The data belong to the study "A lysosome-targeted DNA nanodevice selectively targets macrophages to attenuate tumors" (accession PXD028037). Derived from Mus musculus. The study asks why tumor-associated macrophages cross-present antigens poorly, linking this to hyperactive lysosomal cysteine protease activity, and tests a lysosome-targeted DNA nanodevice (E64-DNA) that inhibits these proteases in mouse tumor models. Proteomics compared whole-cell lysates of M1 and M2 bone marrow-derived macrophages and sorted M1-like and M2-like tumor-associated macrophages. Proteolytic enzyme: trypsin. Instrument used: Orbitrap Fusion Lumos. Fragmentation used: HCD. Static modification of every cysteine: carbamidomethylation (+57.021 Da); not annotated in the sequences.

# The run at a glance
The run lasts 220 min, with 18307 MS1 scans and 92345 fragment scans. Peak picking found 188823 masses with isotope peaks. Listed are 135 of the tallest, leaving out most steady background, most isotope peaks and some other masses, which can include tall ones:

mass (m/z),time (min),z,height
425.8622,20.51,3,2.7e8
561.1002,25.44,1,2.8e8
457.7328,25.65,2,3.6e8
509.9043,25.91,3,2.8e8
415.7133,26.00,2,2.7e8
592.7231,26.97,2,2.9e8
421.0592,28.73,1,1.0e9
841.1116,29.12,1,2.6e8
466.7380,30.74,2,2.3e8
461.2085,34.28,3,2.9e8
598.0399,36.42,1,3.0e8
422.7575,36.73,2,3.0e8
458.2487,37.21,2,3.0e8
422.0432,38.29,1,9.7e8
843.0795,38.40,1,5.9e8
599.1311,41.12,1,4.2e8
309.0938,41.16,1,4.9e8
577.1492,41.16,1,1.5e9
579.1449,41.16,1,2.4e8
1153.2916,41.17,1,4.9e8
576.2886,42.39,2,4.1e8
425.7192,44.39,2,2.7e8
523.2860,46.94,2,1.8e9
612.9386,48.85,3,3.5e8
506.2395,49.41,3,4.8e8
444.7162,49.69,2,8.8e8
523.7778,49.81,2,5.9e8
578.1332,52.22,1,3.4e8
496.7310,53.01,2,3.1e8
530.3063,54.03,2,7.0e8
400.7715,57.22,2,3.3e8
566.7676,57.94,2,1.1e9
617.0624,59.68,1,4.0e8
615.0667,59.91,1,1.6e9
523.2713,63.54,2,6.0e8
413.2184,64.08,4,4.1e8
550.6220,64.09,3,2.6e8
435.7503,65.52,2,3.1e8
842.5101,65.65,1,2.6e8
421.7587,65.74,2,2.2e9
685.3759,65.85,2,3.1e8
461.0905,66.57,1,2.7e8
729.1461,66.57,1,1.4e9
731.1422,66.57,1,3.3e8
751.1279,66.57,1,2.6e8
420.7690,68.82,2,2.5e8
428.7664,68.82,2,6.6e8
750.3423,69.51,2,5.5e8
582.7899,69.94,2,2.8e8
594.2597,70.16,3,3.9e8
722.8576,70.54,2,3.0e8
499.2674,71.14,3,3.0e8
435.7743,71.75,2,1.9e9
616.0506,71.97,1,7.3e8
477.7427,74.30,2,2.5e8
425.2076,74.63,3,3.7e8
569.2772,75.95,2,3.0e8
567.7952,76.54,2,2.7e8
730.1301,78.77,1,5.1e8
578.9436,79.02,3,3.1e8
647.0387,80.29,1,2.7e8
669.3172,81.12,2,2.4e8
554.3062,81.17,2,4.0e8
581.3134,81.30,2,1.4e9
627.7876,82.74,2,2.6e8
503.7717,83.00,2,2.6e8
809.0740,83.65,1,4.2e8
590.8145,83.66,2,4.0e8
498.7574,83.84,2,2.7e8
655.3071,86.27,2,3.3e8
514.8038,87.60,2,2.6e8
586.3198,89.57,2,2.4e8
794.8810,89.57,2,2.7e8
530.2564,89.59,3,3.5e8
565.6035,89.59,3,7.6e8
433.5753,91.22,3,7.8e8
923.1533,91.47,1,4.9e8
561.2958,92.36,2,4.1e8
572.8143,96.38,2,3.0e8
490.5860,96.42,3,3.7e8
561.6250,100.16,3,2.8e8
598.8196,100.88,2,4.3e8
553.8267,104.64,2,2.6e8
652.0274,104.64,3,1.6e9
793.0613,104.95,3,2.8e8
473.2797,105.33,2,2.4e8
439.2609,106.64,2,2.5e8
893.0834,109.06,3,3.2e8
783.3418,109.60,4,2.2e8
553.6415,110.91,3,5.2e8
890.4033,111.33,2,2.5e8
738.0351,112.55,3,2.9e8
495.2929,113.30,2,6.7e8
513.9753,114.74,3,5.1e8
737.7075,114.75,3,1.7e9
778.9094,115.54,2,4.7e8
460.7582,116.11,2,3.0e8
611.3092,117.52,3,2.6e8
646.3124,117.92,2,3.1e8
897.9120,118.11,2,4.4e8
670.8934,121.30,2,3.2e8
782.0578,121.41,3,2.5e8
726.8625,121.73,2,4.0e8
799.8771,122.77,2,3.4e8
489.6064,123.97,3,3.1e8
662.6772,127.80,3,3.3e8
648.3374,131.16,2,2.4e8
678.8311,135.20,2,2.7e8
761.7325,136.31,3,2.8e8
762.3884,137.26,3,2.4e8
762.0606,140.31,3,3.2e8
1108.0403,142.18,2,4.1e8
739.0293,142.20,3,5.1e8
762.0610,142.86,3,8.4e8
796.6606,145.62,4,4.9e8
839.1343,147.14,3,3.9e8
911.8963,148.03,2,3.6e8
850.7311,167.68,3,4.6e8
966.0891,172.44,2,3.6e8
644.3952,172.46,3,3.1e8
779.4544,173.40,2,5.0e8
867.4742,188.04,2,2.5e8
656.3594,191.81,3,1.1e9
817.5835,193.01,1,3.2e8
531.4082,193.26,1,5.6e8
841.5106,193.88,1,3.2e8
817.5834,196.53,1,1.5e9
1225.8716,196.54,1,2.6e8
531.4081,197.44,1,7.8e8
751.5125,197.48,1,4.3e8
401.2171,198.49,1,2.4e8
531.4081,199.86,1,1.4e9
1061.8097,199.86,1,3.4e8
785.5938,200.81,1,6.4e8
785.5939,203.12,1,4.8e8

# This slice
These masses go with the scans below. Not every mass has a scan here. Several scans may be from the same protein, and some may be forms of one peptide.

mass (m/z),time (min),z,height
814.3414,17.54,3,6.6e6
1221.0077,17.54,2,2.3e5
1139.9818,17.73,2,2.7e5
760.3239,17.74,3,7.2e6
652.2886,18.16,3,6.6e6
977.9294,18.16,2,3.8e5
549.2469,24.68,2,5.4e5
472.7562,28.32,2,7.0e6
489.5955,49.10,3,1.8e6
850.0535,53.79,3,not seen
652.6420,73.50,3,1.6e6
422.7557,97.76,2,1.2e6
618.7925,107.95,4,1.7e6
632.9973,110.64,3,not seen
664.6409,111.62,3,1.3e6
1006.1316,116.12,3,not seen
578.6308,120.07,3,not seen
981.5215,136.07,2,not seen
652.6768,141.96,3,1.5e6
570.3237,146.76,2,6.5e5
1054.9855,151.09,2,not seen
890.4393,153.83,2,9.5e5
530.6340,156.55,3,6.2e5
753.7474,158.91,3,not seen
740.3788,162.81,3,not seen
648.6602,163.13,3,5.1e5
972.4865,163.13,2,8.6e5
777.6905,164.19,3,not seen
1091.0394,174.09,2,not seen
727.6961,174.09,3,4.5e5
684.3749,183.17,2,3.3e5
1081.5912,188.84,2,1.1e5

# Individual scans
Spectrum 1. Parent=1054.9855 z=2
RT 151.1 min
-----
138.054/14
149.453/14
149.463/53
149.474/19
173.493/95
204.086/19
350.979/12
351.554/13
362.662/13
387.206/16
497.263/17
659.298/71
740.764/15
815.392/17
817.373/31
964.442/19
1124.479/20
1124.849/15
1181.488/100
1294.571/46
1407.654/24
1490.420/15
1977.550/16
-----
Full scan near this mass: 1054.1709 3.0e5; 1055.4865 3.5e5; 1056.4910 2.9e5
Call: LAEDLCLLGCFGTPEEER (high)
Protein: WD repeat- and FYVE domain-containing protein 4 (Wdfy4, E9Q2M9)
Peaks accounted for: 1181.49 y10, 659.30 y5, 1294.57 y11, 817.37 y7, 1407.65 y12, 1124.48 y9, 964.44 y8, 815.39 b7, 387.21 internal-LCL

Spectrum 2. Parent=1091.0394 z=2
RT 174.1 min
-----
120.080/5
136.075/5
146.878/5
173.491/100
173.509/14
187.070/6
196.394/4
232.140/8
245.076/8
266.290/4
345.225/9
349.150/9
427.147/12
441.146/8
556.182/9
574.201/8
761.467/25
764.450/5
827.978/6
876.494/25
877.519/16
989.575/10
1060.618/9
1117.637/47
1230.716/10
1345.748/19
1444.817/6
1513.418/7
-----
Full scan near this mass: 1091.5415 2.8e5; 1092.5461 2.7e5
Call: EEADEYVDIGALN(deam)GIFVLGR (very high)
Protein: ATP-citrate synthase (Acly, Q91V92)
Peaks accounted for: 1117.64 y11, 761.47 y7, 876.49 y8, 1345.75 y13, 427.15 b4-H2O, 1230.72 y12, 989.58 y9, 345.23 y3, 1060.62 y10, 232.14 y2, 245.08 internal-DE, 574.20 b5, 1444.82 y14, 187.07 internal-AD, 120.08 imm F, 136.08 imm Y

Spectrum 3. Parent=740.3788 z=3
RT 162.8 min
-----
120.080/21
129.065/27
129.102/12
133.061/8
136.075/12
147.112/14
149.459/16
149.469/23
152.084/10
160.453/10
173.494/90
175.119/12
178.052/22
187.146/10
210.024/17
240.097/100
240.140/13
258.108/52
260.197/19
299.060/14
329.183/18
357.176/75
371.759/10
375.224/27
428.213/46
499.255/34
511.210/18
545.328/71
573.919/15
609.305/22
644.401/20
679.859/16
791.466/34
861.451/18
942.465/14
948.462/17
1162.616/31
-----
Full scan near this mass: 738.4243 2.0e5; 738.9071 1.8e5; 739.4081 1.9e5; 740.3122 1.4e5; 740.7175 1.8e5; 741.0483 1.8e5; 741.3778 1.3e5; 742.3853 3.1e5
Call: (ac)-SQVAAESTAGLDQQFVGLDLK (very high)
Protein: ATP-dependent RNA helicase DDX3Y (Ddx3y, Q62095)
Peaks accounted for: 240.10 b2-H2O, 357.18 b3, 545.33 y5, 258.11 b2, 428.21 b4, 791.47 y7, 499.26 b5, 1162.62 y10, 375.22 y3, 129.07 internal-AG, 120.08 imm F, 644.40 y6, 260.20 y2, 329.18 a3, 147.11 y1, 129.10 y1-H2O

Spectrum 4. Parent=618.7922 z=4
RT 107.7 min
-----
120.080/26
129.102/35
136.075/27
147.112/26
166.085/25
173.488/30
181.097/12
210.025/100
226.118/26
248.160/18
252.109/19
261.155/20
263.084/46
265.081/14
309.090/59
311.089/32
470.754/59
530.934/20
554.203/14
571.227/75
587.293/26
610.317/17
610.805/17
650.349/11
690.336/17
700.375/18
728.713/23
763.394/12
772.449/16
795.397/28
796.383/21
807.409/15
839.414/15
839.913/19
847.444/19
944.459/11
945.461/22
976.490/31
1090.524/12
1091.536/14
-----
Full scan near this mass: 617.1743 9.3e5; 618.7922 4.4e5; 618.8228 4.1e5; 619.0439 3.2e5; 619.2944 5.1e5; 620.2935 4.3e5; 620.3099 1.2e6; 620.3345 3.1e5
Call: NHGFDPQSPLCVHIMM(ox)SGTVTK (low); else NHGFDPQSPLCVHIM(ox)MSGTVTK (low)
Protein: Protein CREG1 (Creg1, O88668)
Peaks accounted for under the best match: 571.23 b5, 129.10 y1-H2O, 795.40 y14++, 147.11 y1, 120.08 imm F, 252.11 b2, 248.16 y2, 610.32 y11++, 690.34 y12++, 554.20 b5-NH3, 763.39 y14-CH4SO++
Apparently also in the isolation window: RAPFDLFENK, 2+, precursor 618.82. Ions: 261.16 y2, 587.29 b5, 650.35 y5, 700.38 b6, 847.44 b7, 976.49 b8

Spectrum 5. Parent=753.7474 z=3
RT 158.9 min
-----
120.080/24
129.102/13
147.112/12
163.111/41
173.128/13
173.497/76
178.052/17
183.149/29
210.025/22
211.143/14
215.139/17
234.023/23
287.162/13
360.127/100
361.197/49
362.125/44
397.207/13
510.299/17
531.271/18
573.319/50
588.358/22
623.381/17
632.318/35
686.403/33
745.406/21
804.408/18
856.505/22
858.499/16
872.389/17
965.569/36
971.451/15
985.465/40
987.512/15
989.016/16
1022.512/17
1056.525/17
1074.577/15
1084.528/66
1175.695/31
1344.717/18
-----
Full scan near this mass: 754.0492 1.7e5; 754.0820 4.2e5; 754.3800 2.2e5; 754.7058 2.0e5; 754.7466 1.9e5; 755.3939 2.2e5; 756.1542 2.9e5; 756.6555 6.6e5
Call: LGIDDDREAVPLTLQIIYSK (high)
Protein: Phosphoinositide 3-kinase regulatory subunit 5 (Pik3r5, Q5SW28)
Peaks accounted for: 1084.53 b10, 985.47 b9, 965.57 y8, 1175.70 y10, 588.36 y10++, 510.30 y4, 623.38 y5, 129.10 y1-H2O, 397.21 y3, 147.11 y1

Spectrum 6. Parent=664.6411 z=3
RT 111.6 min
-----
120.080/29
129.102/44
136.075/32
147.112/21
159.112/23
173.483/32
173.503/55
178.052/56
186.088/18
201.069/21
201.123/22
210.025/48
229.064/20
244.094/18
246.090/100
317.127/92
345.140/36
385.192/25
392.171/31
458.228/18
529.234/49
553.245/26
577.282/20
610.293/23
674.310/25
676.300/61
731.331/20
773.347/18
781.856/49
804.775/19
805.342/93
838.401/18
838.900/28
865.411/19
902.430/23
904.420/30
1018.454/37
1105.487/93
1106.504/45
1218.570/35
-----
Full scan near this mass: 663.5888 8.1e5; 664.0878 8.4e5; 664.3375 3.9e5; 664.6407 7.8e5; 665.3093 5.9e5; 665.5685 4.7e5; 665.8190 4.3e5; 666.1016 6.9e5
Call: MNALTNELSNVEFHCGR (very high)
Protein: tRNA (uracil-5-)-methyltransferase homolog A (Trmt2a, Q8BNV1)
Peaks accounted for: 246.09 b2, 805.34 y6, 1105.49 y9, 317.13 b3, 676.30 y5, 781.86 y13++, 529.23 y4, 1018.45 y8, 345.14 internal-TNE, 1218.57 y10, 392.17 y3, 120.08 imm F, 838.90 y14++ isotope, 553.25 y9++, 674.31 y11++, 201.12 internal-LS, 731.33 y12++, 229.06 b2-NH3, 773.35 y13-NH3++, 838.40 y14++, 186.09 internal-NA, 244.09 internal-NE, 458.23 internal-LTNE

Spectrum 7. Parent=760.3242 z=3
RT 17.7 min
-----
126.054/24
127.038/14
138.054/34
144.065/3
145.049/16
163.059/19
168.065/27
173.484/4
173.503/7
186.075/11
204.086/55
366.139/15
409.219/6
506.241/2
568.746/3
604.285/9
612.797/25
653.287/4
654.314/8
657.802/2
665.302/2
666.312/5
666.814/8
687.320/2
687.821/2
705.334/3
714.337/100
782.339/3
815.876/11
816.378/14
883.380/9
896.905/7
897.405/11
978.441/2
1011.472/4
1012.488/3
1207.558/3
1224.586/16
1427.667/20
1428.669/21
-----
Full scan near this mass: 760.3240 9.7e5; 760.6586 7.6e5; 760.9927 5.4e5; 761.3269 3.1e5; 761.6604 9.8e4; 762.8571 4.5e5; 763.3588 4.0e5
Call: VN(HexNAc2Hex4)KTEEDYAR (high)
Protein: Protein CREG1 (Creg1, O88668)
Peaks accounted for: 714.34 Y1++, 204.09 ox HexNAc, 138.05 ox HexNAc fragment, 168.07 ox HexNAc-2H2O, 612.80 Y0++, 1428.67 Y1 isotope, 1427.67 Y1, 1224.59 Y0, 366.14 ox HexHexNAc, 816.38 b7, 186.08 ox HexNAc-H2O, 815.88 Y2++, 897.41 Y3++ isotope, 883.38 y7, 896.91 Y3++, 409.22 y3, 1011.47 y8, 653.29 y5, 782.34 y6, 144.07 ox HexNAc fragment, 506.24 y8++

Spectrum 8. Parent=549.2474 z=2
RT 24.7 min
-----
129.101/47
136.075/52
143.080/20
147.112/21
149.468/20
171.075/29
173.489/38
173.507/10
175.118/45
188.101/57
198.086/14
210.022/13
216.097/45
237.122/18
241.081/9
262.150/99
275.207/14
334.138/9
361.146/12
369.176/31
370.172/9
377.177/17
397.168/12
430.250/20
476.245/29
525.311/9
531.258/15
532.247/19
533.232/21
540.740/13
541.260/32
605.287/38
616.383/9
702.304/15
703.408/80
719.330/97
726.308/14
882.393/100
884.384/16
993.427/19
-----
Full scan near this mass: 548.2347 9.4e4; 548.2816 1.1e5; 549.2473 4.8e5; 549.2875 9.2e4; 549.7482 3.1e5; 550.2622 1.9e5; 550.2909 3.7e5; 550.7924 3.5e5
Call: NTYNEVDSR (very high)
Protein: WD repeat- and FYVE domain-containing protein 4 (Wdfy4, E9Q2M9)
Peaks accounted for: 882.39 y7, 262.15 y2, 719.33 y6, 188.10 a2, 136.08 imm Y, 175.12 y1, 216.10 b2, 605.29 y5, 476.25 y4, 377.18 y3, 702.30 y6-NH3, 198.09 b2-H2O, 361.15 b3-H2O

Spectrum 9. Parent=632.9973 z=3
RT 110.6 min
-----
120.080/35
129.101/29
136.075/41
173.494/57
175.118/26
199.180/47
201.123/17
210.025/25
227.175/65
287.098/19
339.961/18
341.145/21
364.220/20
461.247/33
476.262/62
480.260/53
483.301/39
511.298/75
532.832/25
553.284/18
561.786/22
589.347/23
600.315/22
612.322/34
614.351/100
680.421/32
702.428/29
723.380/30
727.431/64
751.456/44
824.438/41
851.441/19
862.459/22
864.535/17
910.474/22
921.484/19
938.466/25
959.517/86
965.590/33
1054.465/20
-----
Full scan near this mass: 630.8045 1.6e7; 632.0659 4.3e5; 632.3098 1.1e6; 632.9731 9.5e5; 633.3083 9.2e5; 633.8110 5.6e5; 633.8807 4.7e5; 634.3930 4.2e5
Call: SRPAVPDQSPCLLPGFR (very high)
Protein: WD repeat- and FYVE domain-containing protein 4 (Wdfy4, E9Q2M9)
Peaks accounted for: 959.52 y8, 511.30 b5, 476.26 y4, 480.26 y8++, 483.30 a5, 120.08 imm F, 723.38 b7, 702.43 y6, 175.12 y1, 938.47 b9, 589.35 y5, 910.47 a9, 862.46 y7, 341.15 internal-PDQ, 851.44 b8

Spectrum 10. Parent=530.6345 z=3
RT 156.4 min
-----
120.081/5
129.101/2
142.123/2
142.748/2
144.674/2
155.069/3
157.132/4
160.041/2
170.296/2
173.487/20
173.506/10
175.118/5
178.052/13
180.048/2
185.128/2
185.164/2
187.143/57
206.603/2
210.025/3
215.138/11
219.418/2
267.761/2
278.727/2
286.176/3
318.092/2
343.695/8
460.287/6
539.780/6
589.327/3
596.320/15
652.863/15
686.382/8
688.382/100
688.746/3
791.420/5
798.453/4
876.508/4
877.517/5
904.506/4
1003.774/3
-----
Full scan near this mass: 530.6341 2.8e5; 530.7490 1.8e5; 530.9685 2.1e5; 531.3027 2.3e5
Call: TIAIIAEGIPEALTR, carrying a sodium ion in place of a proton (+21.982 Da) at an undetermined site (high)
Protein: ATP-citrate synthase (Acly, Q91V92)
Peaks accounted for: 688.38 y13++, 187.14 a2, 596.32 y11++, 652.86 y12++, 215.14 b2, 343.70 y6++, 686.38 y6, 460.29 y4, 539.78 y10++, 175.12 y1, 791.42 b8, 904.51 b9, 157.13 internal-IA-CO, 286.18 b3, 589.33 y5, 185.13 internal-IA

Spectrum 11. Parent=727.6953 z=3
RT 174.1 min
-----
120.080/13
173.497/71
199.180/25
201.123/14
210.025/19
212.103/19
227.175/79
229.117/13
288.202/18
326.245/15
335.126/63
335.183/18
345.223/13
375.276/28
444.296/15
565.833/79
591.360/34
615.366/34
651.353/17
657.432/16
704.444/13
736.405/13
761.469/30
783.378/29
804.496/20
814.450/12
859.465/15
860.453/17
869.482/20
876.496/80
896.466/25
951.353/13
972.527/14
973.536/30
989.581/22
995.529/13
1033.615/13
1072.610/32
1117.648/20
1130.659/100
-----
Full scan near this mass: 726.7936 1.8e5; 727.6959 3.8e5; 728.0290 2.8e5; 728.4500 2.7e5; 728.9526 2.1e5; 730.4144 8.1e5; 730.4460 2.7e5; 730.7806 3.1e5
The same neutral mass as scan 2, at another charge and at about the same time. The peaks in common include scan 2's y3, y7, y8, y9 and y11.
Call: EEADEYVDIGALN(deam)GIFVLGR (high)
Protein: ATP-citrate synthase (Acly, Q91V92)
Peaks accounted for: 876.50 y8, 591.36 y5, 761.47 y7, 989.58 y9, 1117.65 y11, 860.45 y16-NH3++, 859.47 y8-NH3, 444.30 y4, 120.08 imm F, 345.22 y3, 704.44 y6, 951.35 b8

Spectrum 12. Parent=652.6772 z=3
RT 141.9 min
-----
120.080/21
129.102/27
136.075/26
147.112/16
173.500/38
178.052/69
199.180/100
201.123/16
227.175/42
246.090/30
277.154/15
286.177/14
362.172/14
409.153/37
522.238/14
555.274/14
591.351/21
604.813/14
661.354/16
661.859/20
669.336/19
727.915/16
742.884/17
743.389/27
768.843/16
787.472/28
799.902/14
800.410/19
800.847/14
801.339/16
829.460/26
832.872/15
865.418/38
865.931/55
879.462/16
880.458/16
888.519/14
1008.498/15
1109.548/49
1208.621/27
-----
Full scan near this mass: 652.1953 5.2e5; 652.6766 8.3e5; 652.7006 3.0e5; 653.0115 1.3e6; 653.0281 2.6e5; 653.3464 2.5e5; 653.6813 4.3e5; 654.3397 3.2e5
Call: LIMNYLVTEGFKEAAEK (very high)
Protein: Glucose-induced degradation protein 8 homolog (Gid8, Q9D7M1)
Peaks accounted for: 199.18 a2, 1109.55 y10, 227.18 b2, 865.42 y15++, 409.15 internal-MNY, 246.09 internal-MN, 1208.62 y11, 743.39 y13++ isotope, 129.10 y1-H2O, 829.46 b7-H2O, 136.08 imm Y, 120.08 imm F, 661.86 y12++ isotope, 800.41 y14++ isotope, 742.88 y13++, 661.35 y12++, 880.46 y8 isotope, 201.12 internal-VT, 879.46 y8, 147.11 y1, 277.15 internal-YL, 1008.50 y9, 604.81 y11++, 555.27 y10++, 522.24 internal-IMNY, 799.90 y14++
Apparently also in the isolation window: SVVMTPVPLFSK, 2+, precursor 652.87. Ions: 286.18 b3, 591.35 y5, 787.47 y7, 888.52 y8

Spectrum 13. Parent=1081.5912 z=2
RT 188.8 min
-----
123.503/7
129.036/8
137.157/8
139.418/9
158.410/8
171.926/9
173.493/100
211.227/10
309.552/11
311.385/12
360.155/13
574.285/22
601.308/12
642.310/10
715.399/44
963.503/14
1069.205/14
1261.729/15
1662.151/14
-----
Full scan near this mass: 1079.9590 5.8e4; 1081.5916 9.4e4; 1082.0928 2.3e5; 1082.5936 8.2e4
Call: TPDFLQTVAIITFPLETQK (low)
Protein: WD repeat- and FYVE domain-containing protein 4 (Wdfy4, E9Q2M9), if the peptide is right
Peaks accounted for: 715.40 y6, 574.29 b5, 963.50 y8, 360.16 internal-PDF, 601.31 y5-NH3

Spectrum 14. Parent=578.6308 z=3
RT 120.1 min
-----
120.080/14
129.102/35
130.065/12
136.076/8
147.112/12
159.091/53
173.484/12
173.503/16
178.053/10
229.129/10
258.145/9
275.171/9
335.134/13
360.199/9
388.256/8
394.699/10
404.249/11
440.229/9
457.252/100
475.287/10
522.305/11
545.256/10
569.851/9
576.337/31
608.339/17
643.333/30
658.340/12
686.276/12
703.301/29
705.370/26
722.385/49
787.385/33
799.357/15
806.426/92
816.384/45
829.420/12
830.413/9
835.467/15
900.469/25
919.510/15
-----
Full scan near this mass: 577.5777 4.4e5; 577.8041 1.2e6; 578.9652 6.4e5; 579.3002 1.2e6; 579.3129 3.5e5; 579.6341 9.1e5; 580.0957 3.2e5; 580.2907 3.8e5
Call: VKFEVQSSWWPNAR (high)
Protein: 2'-5'-oligoadenylate synthase 1A (Oas1a, P11928)
Peaks accounted for: 457.25 y4, 159.09 imm W, 643.33 y5, 120.08 imm F, 829.42 y6, 229.13 y4++, 440.23 y4-NH3, 360.20 y3
Apparently also in the isolation window: KNWCNLITETAGSLK, 3+, precursor 578.97. Ions: 147.11 y1, 404.25 y4, 475.29 y5, 576.34 y6, 703.30 b5, 806.43 y8, 816.38 b6, 919.51 y9

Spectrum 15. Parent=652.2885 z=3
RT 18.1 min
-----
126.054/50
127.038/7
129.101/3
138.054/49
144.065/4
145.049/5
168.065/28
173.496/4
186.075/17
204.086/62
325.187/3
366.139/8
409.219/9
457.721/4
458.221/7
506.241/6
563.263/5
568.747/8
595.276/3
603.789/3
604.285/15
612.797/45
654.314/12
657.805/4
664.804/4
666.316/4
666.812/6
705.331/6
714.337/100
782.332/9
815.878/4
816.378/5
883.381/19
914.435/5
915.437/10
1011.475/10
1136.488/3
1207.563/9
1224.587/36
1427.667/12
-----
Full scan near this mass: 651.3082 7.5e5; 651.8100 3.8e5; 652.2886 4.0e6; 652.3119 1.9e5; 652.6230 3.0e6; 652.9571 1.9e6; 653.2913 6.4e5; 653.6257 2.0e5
Call: VN(HexNAc2Hex2)KTEEDYAR (high)
Protein: Protein CREG1 (Creg1, O88668)
Peaks accounted for: 714.34 Y1++, 204.09 ox HexNAc, 138.05 ox HexNAc fragment, 612.80 Y0++, 1224.59 Y0, 168.07 ox HexNAc-2H2O, 883.38 y7, 186.08 ox HexNAc-H2O, 1427.67 Y1, 1011.48 y8, 409.22 y3, 782.33 y6, 366.14 ox HexHexNAc, 506.24 y8++, 816.38 b7, 563.26 y9++, 815.88 Y2++, 144.07 ox HexNAc fragment, 325.19 b3-NH3

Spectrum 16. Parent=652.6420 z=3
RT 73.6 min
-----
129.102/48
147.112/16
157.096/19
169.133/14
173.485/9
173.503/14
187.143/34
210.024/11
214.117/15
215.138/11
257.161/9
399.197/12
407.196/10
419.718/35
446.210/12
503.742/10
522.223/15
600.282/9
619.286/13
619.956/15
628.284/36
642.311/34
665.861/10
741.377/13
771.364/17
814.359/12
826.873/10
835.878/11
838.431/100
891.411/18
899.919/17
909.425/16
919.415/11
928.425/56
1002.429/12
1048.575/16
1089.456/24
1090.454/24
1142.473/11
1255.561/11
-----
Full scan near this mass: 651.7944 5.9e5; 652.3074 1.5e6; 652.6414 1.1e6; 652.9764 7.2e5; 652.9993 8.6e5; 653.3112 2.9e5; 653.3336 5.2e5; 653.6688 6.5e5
Call: unknown
Seems to contain ions of: YAHQQPPSPLPVYSSSAK, 3+, precursor 653.00. Ions: 147.11 y1, 628.28 b5, 642.31 y6, 741.38 y7, 838.43 y8, 909.43 b8

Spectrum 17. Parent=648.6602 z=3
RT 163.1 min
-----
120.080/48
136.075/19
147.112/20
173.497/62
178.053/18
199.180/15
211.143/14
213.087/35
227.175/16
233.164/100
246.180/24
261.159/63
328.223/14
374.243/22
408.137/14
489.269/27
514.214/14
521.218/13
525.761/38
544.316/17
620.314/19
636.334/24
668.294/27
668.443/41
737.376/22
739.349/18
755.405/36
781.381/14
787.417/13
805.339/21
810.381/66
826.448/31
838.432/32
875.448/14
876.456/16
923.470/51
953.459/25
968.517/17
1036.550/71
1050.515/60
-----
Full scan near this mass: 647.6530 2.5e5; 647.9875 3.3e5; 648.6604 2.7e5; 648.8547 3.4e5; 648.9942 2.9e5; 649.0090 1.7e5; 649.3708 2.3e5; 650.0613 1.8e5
Call: FIEDYLLPDTTFGADVK (very high)
Protein: 2'-5'-oligoadenylate synthase 1A (Oas1a, P11928)
Peaks accounted for: 233.16 a2, 261.16 b2, 1050.52 y10, 120.08 imm F, 525.76 y10++, 213.09 internal-PD, 838.43 y8, 668.29 b5, 489.27 y5, 953.46 y9, 636.33 y6, 246.18 y2, 737.38 y7, 147.11 y1, 136.08 imm Y, 227.18 internal-LL, 876.46 b7-H2O, 199.18 internal-LL-CO, 781.38 b6, 408.14 internal-EDY, 211.14 internal-LP

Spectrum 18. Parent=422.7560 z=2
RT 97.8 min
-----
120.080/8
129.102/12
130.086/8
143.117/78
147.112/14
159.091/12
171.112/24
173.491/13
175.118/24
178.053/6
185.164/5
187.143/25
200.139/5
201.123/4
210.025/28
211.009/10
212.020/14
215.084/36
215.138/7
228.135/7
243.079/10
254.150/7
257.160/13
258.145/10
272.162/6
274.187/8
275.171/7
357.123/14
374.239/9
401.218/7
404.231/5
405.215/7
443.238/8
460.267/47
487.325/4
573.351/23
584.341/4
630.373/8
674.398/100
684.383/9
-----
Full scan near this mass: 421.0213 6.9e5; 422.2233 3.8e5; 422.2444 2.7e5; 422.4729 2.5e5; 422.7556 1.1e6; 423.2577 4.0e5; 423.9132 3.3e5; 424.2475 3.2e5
Call: AVTLWVR (very high)
Protein: GDP-fucose protein O-fucosyltransferase 1 (Pofut1, Q91ZW2)
Peaks accounted for: 674.40 y5, 143.12 a2, 460.27 y3, 187.14 internal-TL-CO, 175.12 y1, 171.11 b2, 573.35 y4, 257.16 y2-NH3, 159.09 imm W, 274.19 y2, 443.24 y3-NH3, 215.14 internal-TL, 254.15 b3-H2O, 401.22 internal-TLW, 272.16 b3, 201.12 internal-VT

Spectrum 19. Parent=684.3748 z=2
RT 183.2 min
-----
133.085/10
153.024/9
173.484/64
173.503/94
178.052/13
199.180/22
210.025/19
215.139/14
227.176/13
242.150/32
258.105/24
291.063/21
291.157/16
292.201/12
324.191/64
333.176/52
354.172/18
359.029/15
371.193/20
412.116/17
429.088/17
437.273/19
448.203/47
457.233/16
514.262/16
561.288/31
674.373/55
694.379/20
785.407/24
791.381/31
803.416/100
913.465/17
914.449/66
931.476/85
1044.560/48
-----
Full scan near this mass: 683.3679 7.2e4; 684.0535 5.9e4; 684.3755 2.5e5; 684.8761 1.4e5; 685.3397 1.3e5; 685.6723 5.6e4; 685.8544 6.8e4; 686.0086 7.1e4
Call: (pyro)-QVILQELLDGEK (very high)
Protein: WD repeat- and FYVE domain-containing protein 4 (Wdfy4, E9Q2M9)
Peaks accounted for: 803.42 y7, 931.48 y8, 914.45 y8-NH3, 324.19 b3, 674.37 y6, 333.18 y3, 1044.56 y9, 448.20 y4, 242.15 internal-LQ, 561.29 y5, 785.41 y7-H2O, 199.18 internal-IL-CO, 694.38 b6, 371.19 internal-LQE, 437.27 b4, 913.47 y8-H2O, 457.23 y8-H2O++, 227.18 internal-IL

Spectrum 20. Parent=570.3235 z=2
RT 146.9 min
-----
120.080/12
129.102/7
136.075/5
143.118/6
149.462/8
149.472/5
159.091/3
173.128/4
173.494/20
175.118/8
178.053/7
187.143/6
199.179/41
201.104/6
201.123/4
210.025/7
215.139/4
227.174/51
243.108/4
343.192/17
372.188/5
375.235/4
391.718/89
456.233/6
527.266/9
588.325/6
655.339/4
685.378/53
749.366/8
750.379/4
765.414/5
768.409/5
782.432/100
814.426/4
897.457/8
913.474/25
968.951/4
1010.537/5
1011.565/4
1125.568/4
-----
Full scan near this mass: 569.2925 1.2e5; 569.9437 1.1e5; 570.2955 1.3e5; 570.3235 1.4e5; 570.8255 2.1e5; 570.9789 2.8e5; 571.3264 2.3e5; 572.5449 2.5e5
Call: LLMPPLWNR (very high)
Protein: WD repeat- and FYVE domain-containing protein 4 (Wdfy4, E9Q2M9)
Peaks accounted for: 782.43 y6, 391.72 y6++, 685.38 y5, 227.17 b2, 199.18 a2, 913.47 y7, 343.19 y5++, 175.12 y1, 588.33 y4, 159.09 imm W
Apparently also in the isolation window: VSLTLADLEQLAGSHR, 3+, precursor 570.64. Ions: 456.23 y4, 527.27 y5, 768.41 y7, 897.46 y8, 1010.54 y9, 1125.57 y10

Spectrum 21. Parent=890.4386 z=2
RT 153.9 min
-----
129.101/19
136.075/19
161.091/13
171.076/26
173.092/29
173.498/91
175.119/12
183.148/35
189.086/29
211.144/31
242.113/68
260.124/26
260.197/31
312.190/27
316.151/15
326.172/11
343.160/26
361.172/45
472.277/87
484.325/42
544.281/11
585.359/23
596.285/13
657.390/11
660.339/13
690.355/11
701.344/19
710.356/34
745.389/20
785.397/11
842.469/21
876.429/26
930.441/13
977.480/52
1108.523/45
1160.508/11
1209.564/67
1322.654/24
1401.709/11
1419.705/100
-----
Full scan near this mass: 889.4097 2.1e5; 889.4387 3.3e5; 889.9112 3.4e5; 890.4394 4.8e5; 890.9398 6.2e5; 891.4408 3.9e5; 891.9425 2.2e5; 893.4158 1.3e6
Call: STATPLTMTMCLPDLK (very high)
Protein: GDP-fucose protein O-fucosyltransferase 1 (Pofut1, Q91ZW2)
Peaks accounted for: 1419.71 y12, 472.28 y4, 242.11 b3-H2O, 1209.56 y10, 977.48 y8, 361.17 b4, 1108.52 y9, 183.15 internal-PL-CO, 710.36 y12++, 260.20 y2, 211.14 internal-PL, 173.09 internal-TA, 189.09 b2, 312.19 internal-TPL, 876.43 y7, 171.08 b2-H2O, 260.12 b3, 343.16 b4-H2O, 1322.65 y11, 585.36 y5, 745.39 y6, 129.10 y1-H2O, 701.34 y12-H2O++, 161.09 a2, 596.29 y10-H2O++, 1401.71 y12-H2O, 326.17 internal-LPD, 785.40 b8-H2O, 544.28 internal-PLTMT

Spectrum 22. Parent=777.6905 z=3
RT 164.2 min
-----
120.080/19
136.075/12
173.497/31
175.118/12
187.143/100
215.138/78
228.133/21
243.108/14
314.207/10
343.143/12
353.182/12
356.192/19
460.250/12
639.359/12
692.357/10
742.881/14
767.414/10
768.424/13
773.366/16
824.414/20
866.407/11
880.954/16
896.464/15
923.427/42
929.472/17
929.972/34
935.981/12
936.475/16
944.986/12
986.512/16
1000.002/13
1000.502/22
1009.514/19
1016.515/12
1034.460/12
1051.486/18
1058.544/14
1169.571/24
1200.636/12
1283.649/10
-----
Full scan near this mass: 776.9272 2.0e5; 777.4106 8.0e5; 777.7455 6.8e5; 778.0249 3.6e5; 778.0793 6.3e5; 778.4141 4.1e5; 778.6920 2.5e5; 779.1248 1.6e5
Call: MPPFTQAFCSLQGGSFDVADR (high)
Protein: WD repeat- and FYVE domain-containing protein 4 (Wdfy4, E9Q2M9)
Peaks accounted for: 923.43 y9, 120.08 imm F, 1051.49 y10, 773.37 b7, 460.25 y4, 1034.46 y10-NH3, 175.12 y1, 866.41 y8
Apparently also in the isolation window: TLVQQLYTTLCIEQHQLNK, 3+, precursor 777.41. Ions: 215.14 b2, 314.21 b3, 639.36 y5, 767.41 y6, 896.46 y7, 1169.57 y9

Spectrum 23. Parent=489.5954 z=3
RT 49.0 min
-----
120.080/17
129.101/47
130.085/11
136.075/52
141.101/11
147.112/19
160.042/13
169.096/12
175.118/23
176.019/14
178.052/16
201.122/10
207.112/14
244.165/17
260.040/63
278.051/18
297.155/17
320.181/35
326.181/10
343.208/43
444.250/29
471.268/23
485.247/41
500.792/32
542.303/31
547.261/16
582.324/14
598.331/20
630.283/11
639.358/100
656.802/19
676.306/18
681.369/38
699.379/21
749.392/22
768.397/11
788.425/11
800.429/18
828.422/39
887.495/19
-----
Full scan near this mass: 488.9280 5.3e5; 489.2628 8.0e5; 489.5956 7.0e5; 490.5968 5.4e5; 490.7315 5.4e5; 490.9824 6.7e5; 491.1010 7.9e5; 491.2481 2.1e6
Call: GRGVDLTEPAQPAR (very high)
Protein: Ras-related protein Rab-5A (Rab5a, Q9CQD1)
Peaks accounted for: 639.36 y6, 343.21 y3, 485.25 b5, 828.42 b8, 681.37 b7-H2O, 320.18 y6++, 542.30 y5, 175.12 y1, 471.27 y4, 699.38 b7, 598.33 b6, 800.43 a8, 297.16 internal-PAQ, 169.10 internal-PA, 141.10 internal-PA-CO, 768.40 y7, 326.18 y3-NH3

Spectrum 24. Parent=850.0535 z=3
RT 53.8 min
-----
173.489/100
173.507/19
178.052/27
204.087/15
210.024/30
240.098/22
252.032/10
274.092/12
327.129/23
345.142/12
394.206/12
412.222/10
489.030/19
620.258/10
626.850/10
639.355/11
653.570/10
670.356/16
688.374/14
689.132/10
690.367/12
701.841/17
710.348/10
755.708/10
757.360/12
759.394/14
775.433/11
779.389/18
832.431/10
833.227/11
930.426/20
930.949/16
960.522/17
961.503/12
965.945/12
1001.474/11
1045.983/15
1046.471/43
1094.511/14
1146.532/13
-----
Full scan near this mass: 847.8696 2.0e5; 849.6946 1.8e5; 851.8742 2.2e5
Call: EQSICAAEEQPTEDGQSDANKIK (high)
Protein: Translocation protein SEC63 homolog (Sec63, Q8VHE0)
Peaks accounted for: 327.13 b3-H2O, 240.10 b2-H2O, 930.43 y17++, 701.84 y13++, 960.52 y9, 1045.98 y19++, 965.95 y18++, 757.36 y14-NH3++, 345.14 b3, 775.43 y7

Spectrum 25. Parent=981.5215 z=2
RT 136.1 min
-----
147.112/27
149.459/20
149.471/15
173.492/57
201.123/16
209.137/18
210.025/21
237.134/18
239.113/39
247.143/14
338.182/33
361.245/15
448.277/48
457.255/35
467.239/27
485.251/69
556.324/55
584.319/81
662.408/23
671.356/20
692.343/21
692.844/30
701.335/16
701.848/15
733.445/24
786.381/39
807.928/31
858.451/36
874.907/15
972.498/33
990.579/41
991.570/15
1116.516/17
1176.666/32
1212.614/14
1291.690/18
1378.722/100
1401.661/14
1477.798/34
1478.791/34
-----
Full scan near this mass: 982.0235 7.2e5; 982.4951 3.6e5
Call: FVTHVSDWGSLATISTIK (very high)
Protein: Protein CREG1 (Creg1, O88668)
Peaks accounted for: 1378.72 y13, 584.32 b5, 485.25 b4, 556.32 a5, 448.28 y4, 990.58 y10, 239.11 internal-TH, 786.38 b7, 858.45 y16++, 457.26 a4, 1478.79 y14 isotope, 1477.80 y14, 338.18 internal-VTH, 1176.67 y11, 807.93 y15++, 692.84 b13-H2O++ isotope, 467.24 b4-H2O, 147.11 y1, 733.45 y7, 662.41 y6, 692.34 b13-H2O++, 671.36 b6, 1291.69 y12, 237.13 internal-HV, 1116.52 b10, 701.34 b13++, 201.12 internal-VT, 361.25 y3, 1401.66 b13, 247.14 b2

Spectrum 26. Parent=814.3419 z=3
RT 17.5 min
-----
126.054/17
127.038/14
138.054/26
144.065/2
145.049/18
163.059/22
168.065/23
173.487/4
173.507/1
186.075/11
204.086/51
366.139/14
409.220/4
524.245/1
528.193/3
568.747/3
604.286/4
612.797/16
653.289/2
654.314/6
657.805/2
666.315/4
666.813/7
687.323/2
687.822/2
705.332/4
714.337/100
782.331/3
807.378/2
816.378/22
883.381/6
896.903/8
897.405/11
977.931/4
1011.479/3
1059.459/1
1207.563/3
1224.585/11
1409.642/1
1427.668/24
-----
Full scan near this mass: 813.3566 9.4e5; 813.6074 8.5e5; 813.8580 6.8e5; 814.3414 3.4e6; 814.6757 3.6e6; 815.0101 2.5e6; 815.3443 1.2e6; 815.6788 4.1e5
Call: VN(HexNAc2Hex5)KTEEDYAR (high)
Protein: Protein CREG1 (Creg1, O88668)
Peaks accounted for: 714.34 Y1++, 204.09 ox HexNAc, 138.05 ox HexNAc fragment, 1427.67 Y1, 168.07 ox HexNAc-2H2O, 816.38 b7, 612.80 Y0++, 366.14 ox HexHexNAc, 186.08 ox HexNAc-H2O, 897.41 Y3++ isotope, 1224.59 Y0, 896.90 Y3++, 883.38 y7, 409.22 y3, 977.93 Y4++, 1011.48 y8, 528.19 ox Hex2HexNAc, 782.33 y6, 653.29 y5, 144.07 ox HexNAc fragment, 524.25 y4

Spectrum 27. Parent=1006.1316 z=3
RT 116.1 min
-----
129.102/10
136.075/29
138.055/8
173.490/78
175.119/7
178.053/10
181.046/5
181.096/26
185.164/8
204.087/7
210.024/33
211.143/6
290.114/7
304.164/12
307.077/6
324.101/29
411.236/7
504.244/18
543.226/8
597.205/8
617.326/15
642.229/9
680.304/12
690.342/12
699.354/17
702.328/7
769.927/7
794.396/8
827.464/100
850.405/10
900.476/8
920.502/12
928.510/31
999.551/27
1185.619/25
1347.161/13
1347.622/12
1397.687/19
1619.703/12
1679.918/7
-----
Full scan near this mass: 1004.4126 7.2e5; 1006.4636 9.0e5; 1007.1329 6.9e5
Call: YCGNFQAVHLQGEDPDGEATPLIAEER (high)
Protein: WD repeat- and FYVE domain-containing protein 4 (Wdfy4, E9Q2M9)
Peaks accounted for: 827.46 y7, 928.51 y8, 136.08 imm Y, 324.10 b2, 999.55 y9, 1185.62 y11, 1397.69 y13, 504.24 y4, 699.35 y13++, 617.33 y5, 1347.16 y25++, 304.16 y2, 1619.70 b14, 690.34 y13-H2O++, 642.23 b5, 175.12 y1, 211.14 internal-PL

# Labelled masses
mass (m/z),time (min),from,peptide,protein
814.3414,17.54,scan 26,VN(HexNAc2Hex5)KTEEDYAR,Creg1
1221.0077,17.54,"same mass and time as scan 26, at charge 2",VN(HexNAc2Hex5)KTEEDYAR,Creg1
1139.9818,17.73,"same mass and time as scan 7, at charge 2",VN(HexNAc2Hex4)KTEEDYAR,Creg1
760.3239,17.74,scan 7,VN(HexNAc2Hex4)KTEEDYAR,Creg1
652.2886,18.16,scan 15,VN(HexNAc2Hex2)KTEEDYAR,Creg1
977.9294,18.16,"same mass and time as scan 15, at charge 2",VN(HexNAc2Hex2)KTEEDYAR,Creg1
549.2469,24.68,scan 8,NTYNEVDSR,Wdfy4
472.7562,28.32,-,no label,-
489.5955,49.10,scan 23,GRGVDLTEPAQPAR,Rab5a
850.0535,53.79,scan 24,EQSICAAEEQPTEDGQSDANKIK,Sec63
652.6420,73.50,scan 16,no label,-
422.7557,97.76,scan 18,AVTLWVR,Pofut1
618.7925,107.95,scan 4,NHGFDPQSPLCVHIMM(ox)SGTVTK (site uncertain),Creg1
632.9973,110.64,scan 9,SRPAVPDQSPCLLPGFR,Wdfy4
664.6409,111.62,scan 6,MNALTNELSNVEFHCGR,Trmt2a
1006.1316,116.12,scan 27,YCGNFQAVHLQGEDPDGEATPLIAEER,Wdfy4
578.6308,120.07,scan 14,VKFEVQSSWWPNAR,Oas1a
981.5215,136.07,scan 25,FVTHVSDWGSLATISTIK,Creg1
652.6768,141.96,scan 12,LIMNYLVTEGFKEAAEK,Gid8
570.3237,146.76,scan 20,LLMPPLWNR,Wdfy4
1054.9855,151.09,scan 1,LAEDLCLLGCFGTPEEER,Wdfy4
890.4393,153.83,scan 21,STATPLTMTMCLPDLK,Pofut1
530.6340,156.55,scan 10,"TIAIIAEGIPEALTR plus a sodium ion in place of a proton (+21.982 Da), site not determined",Acly
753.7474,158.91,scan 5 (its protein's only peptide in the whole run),LGIDDDREAVPLTLQIIYSK,Pik3r5 (rests on one peptide)
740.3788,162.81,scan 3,(ac)-SQVAAESTAGLDQQFVGLDLK,Ddx3y
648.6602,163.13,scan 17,FIEDYLLPDTTFGADVK,Oas1a
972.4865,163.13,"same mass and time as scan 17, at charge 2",FIEDYLLPDTTFGADVK,Oas1a
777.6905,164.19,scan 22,MPPFTQAFCSLQGGSFDVADR,Wdfy4
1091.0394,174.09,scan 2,EEADEYVDIGALN(deam)GIFVLGR,Acly
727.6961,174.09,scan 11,EEADEYVDIGALN(deam)GIFVLGR,Acly
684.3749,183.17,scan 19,(pyro)-QVILQELLDGEK,Wdfy4
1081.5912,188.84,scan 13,TPDFLQTVAIITFPLETQK (uncertain),"Wdfy4, if the peptide is right"

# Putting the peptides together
- Scans 1, 8, 9, 19, 20, 22 and 27: 7 peptides of WD repeat- and FYVE domain-containing protein 4 (Wdfy4, E9Q2M9). These scans cover residues 711-728, 1252-1278, 1298-1306, 1679-1695, 2376-2387, 2646-2666 and 2894-2902 of its 3183 residues. Scan 13 may belong here too.
- Scans 2, 10 and 11: 2 peptides of ATP-citrate synthase (Acly, Q91V92). These scans cover residues 583-597 and 1036-1055 of its 1091 residues.
- Scans 4, 7, 15, 25 and 26: 3 peptides of Protein CREG1 (Creg1, O88668). These scans cover residues 61-78 and 137-168 of its 220 residues.
- Scans 14 and 17: 2 peptides of 2'-5'-oligoadenylate synthase 1A (Oas1a, P11928). These scans cover residues 16-32 and 118-131 of its 367 residues.
- Scans 18 and 21: 2 peptides of GDP-fucose protein O-fucosyltransferase 1 (Pofut1, Q91ZW2). These scans cover residues 278-293 and 298-304 of its 393 residues.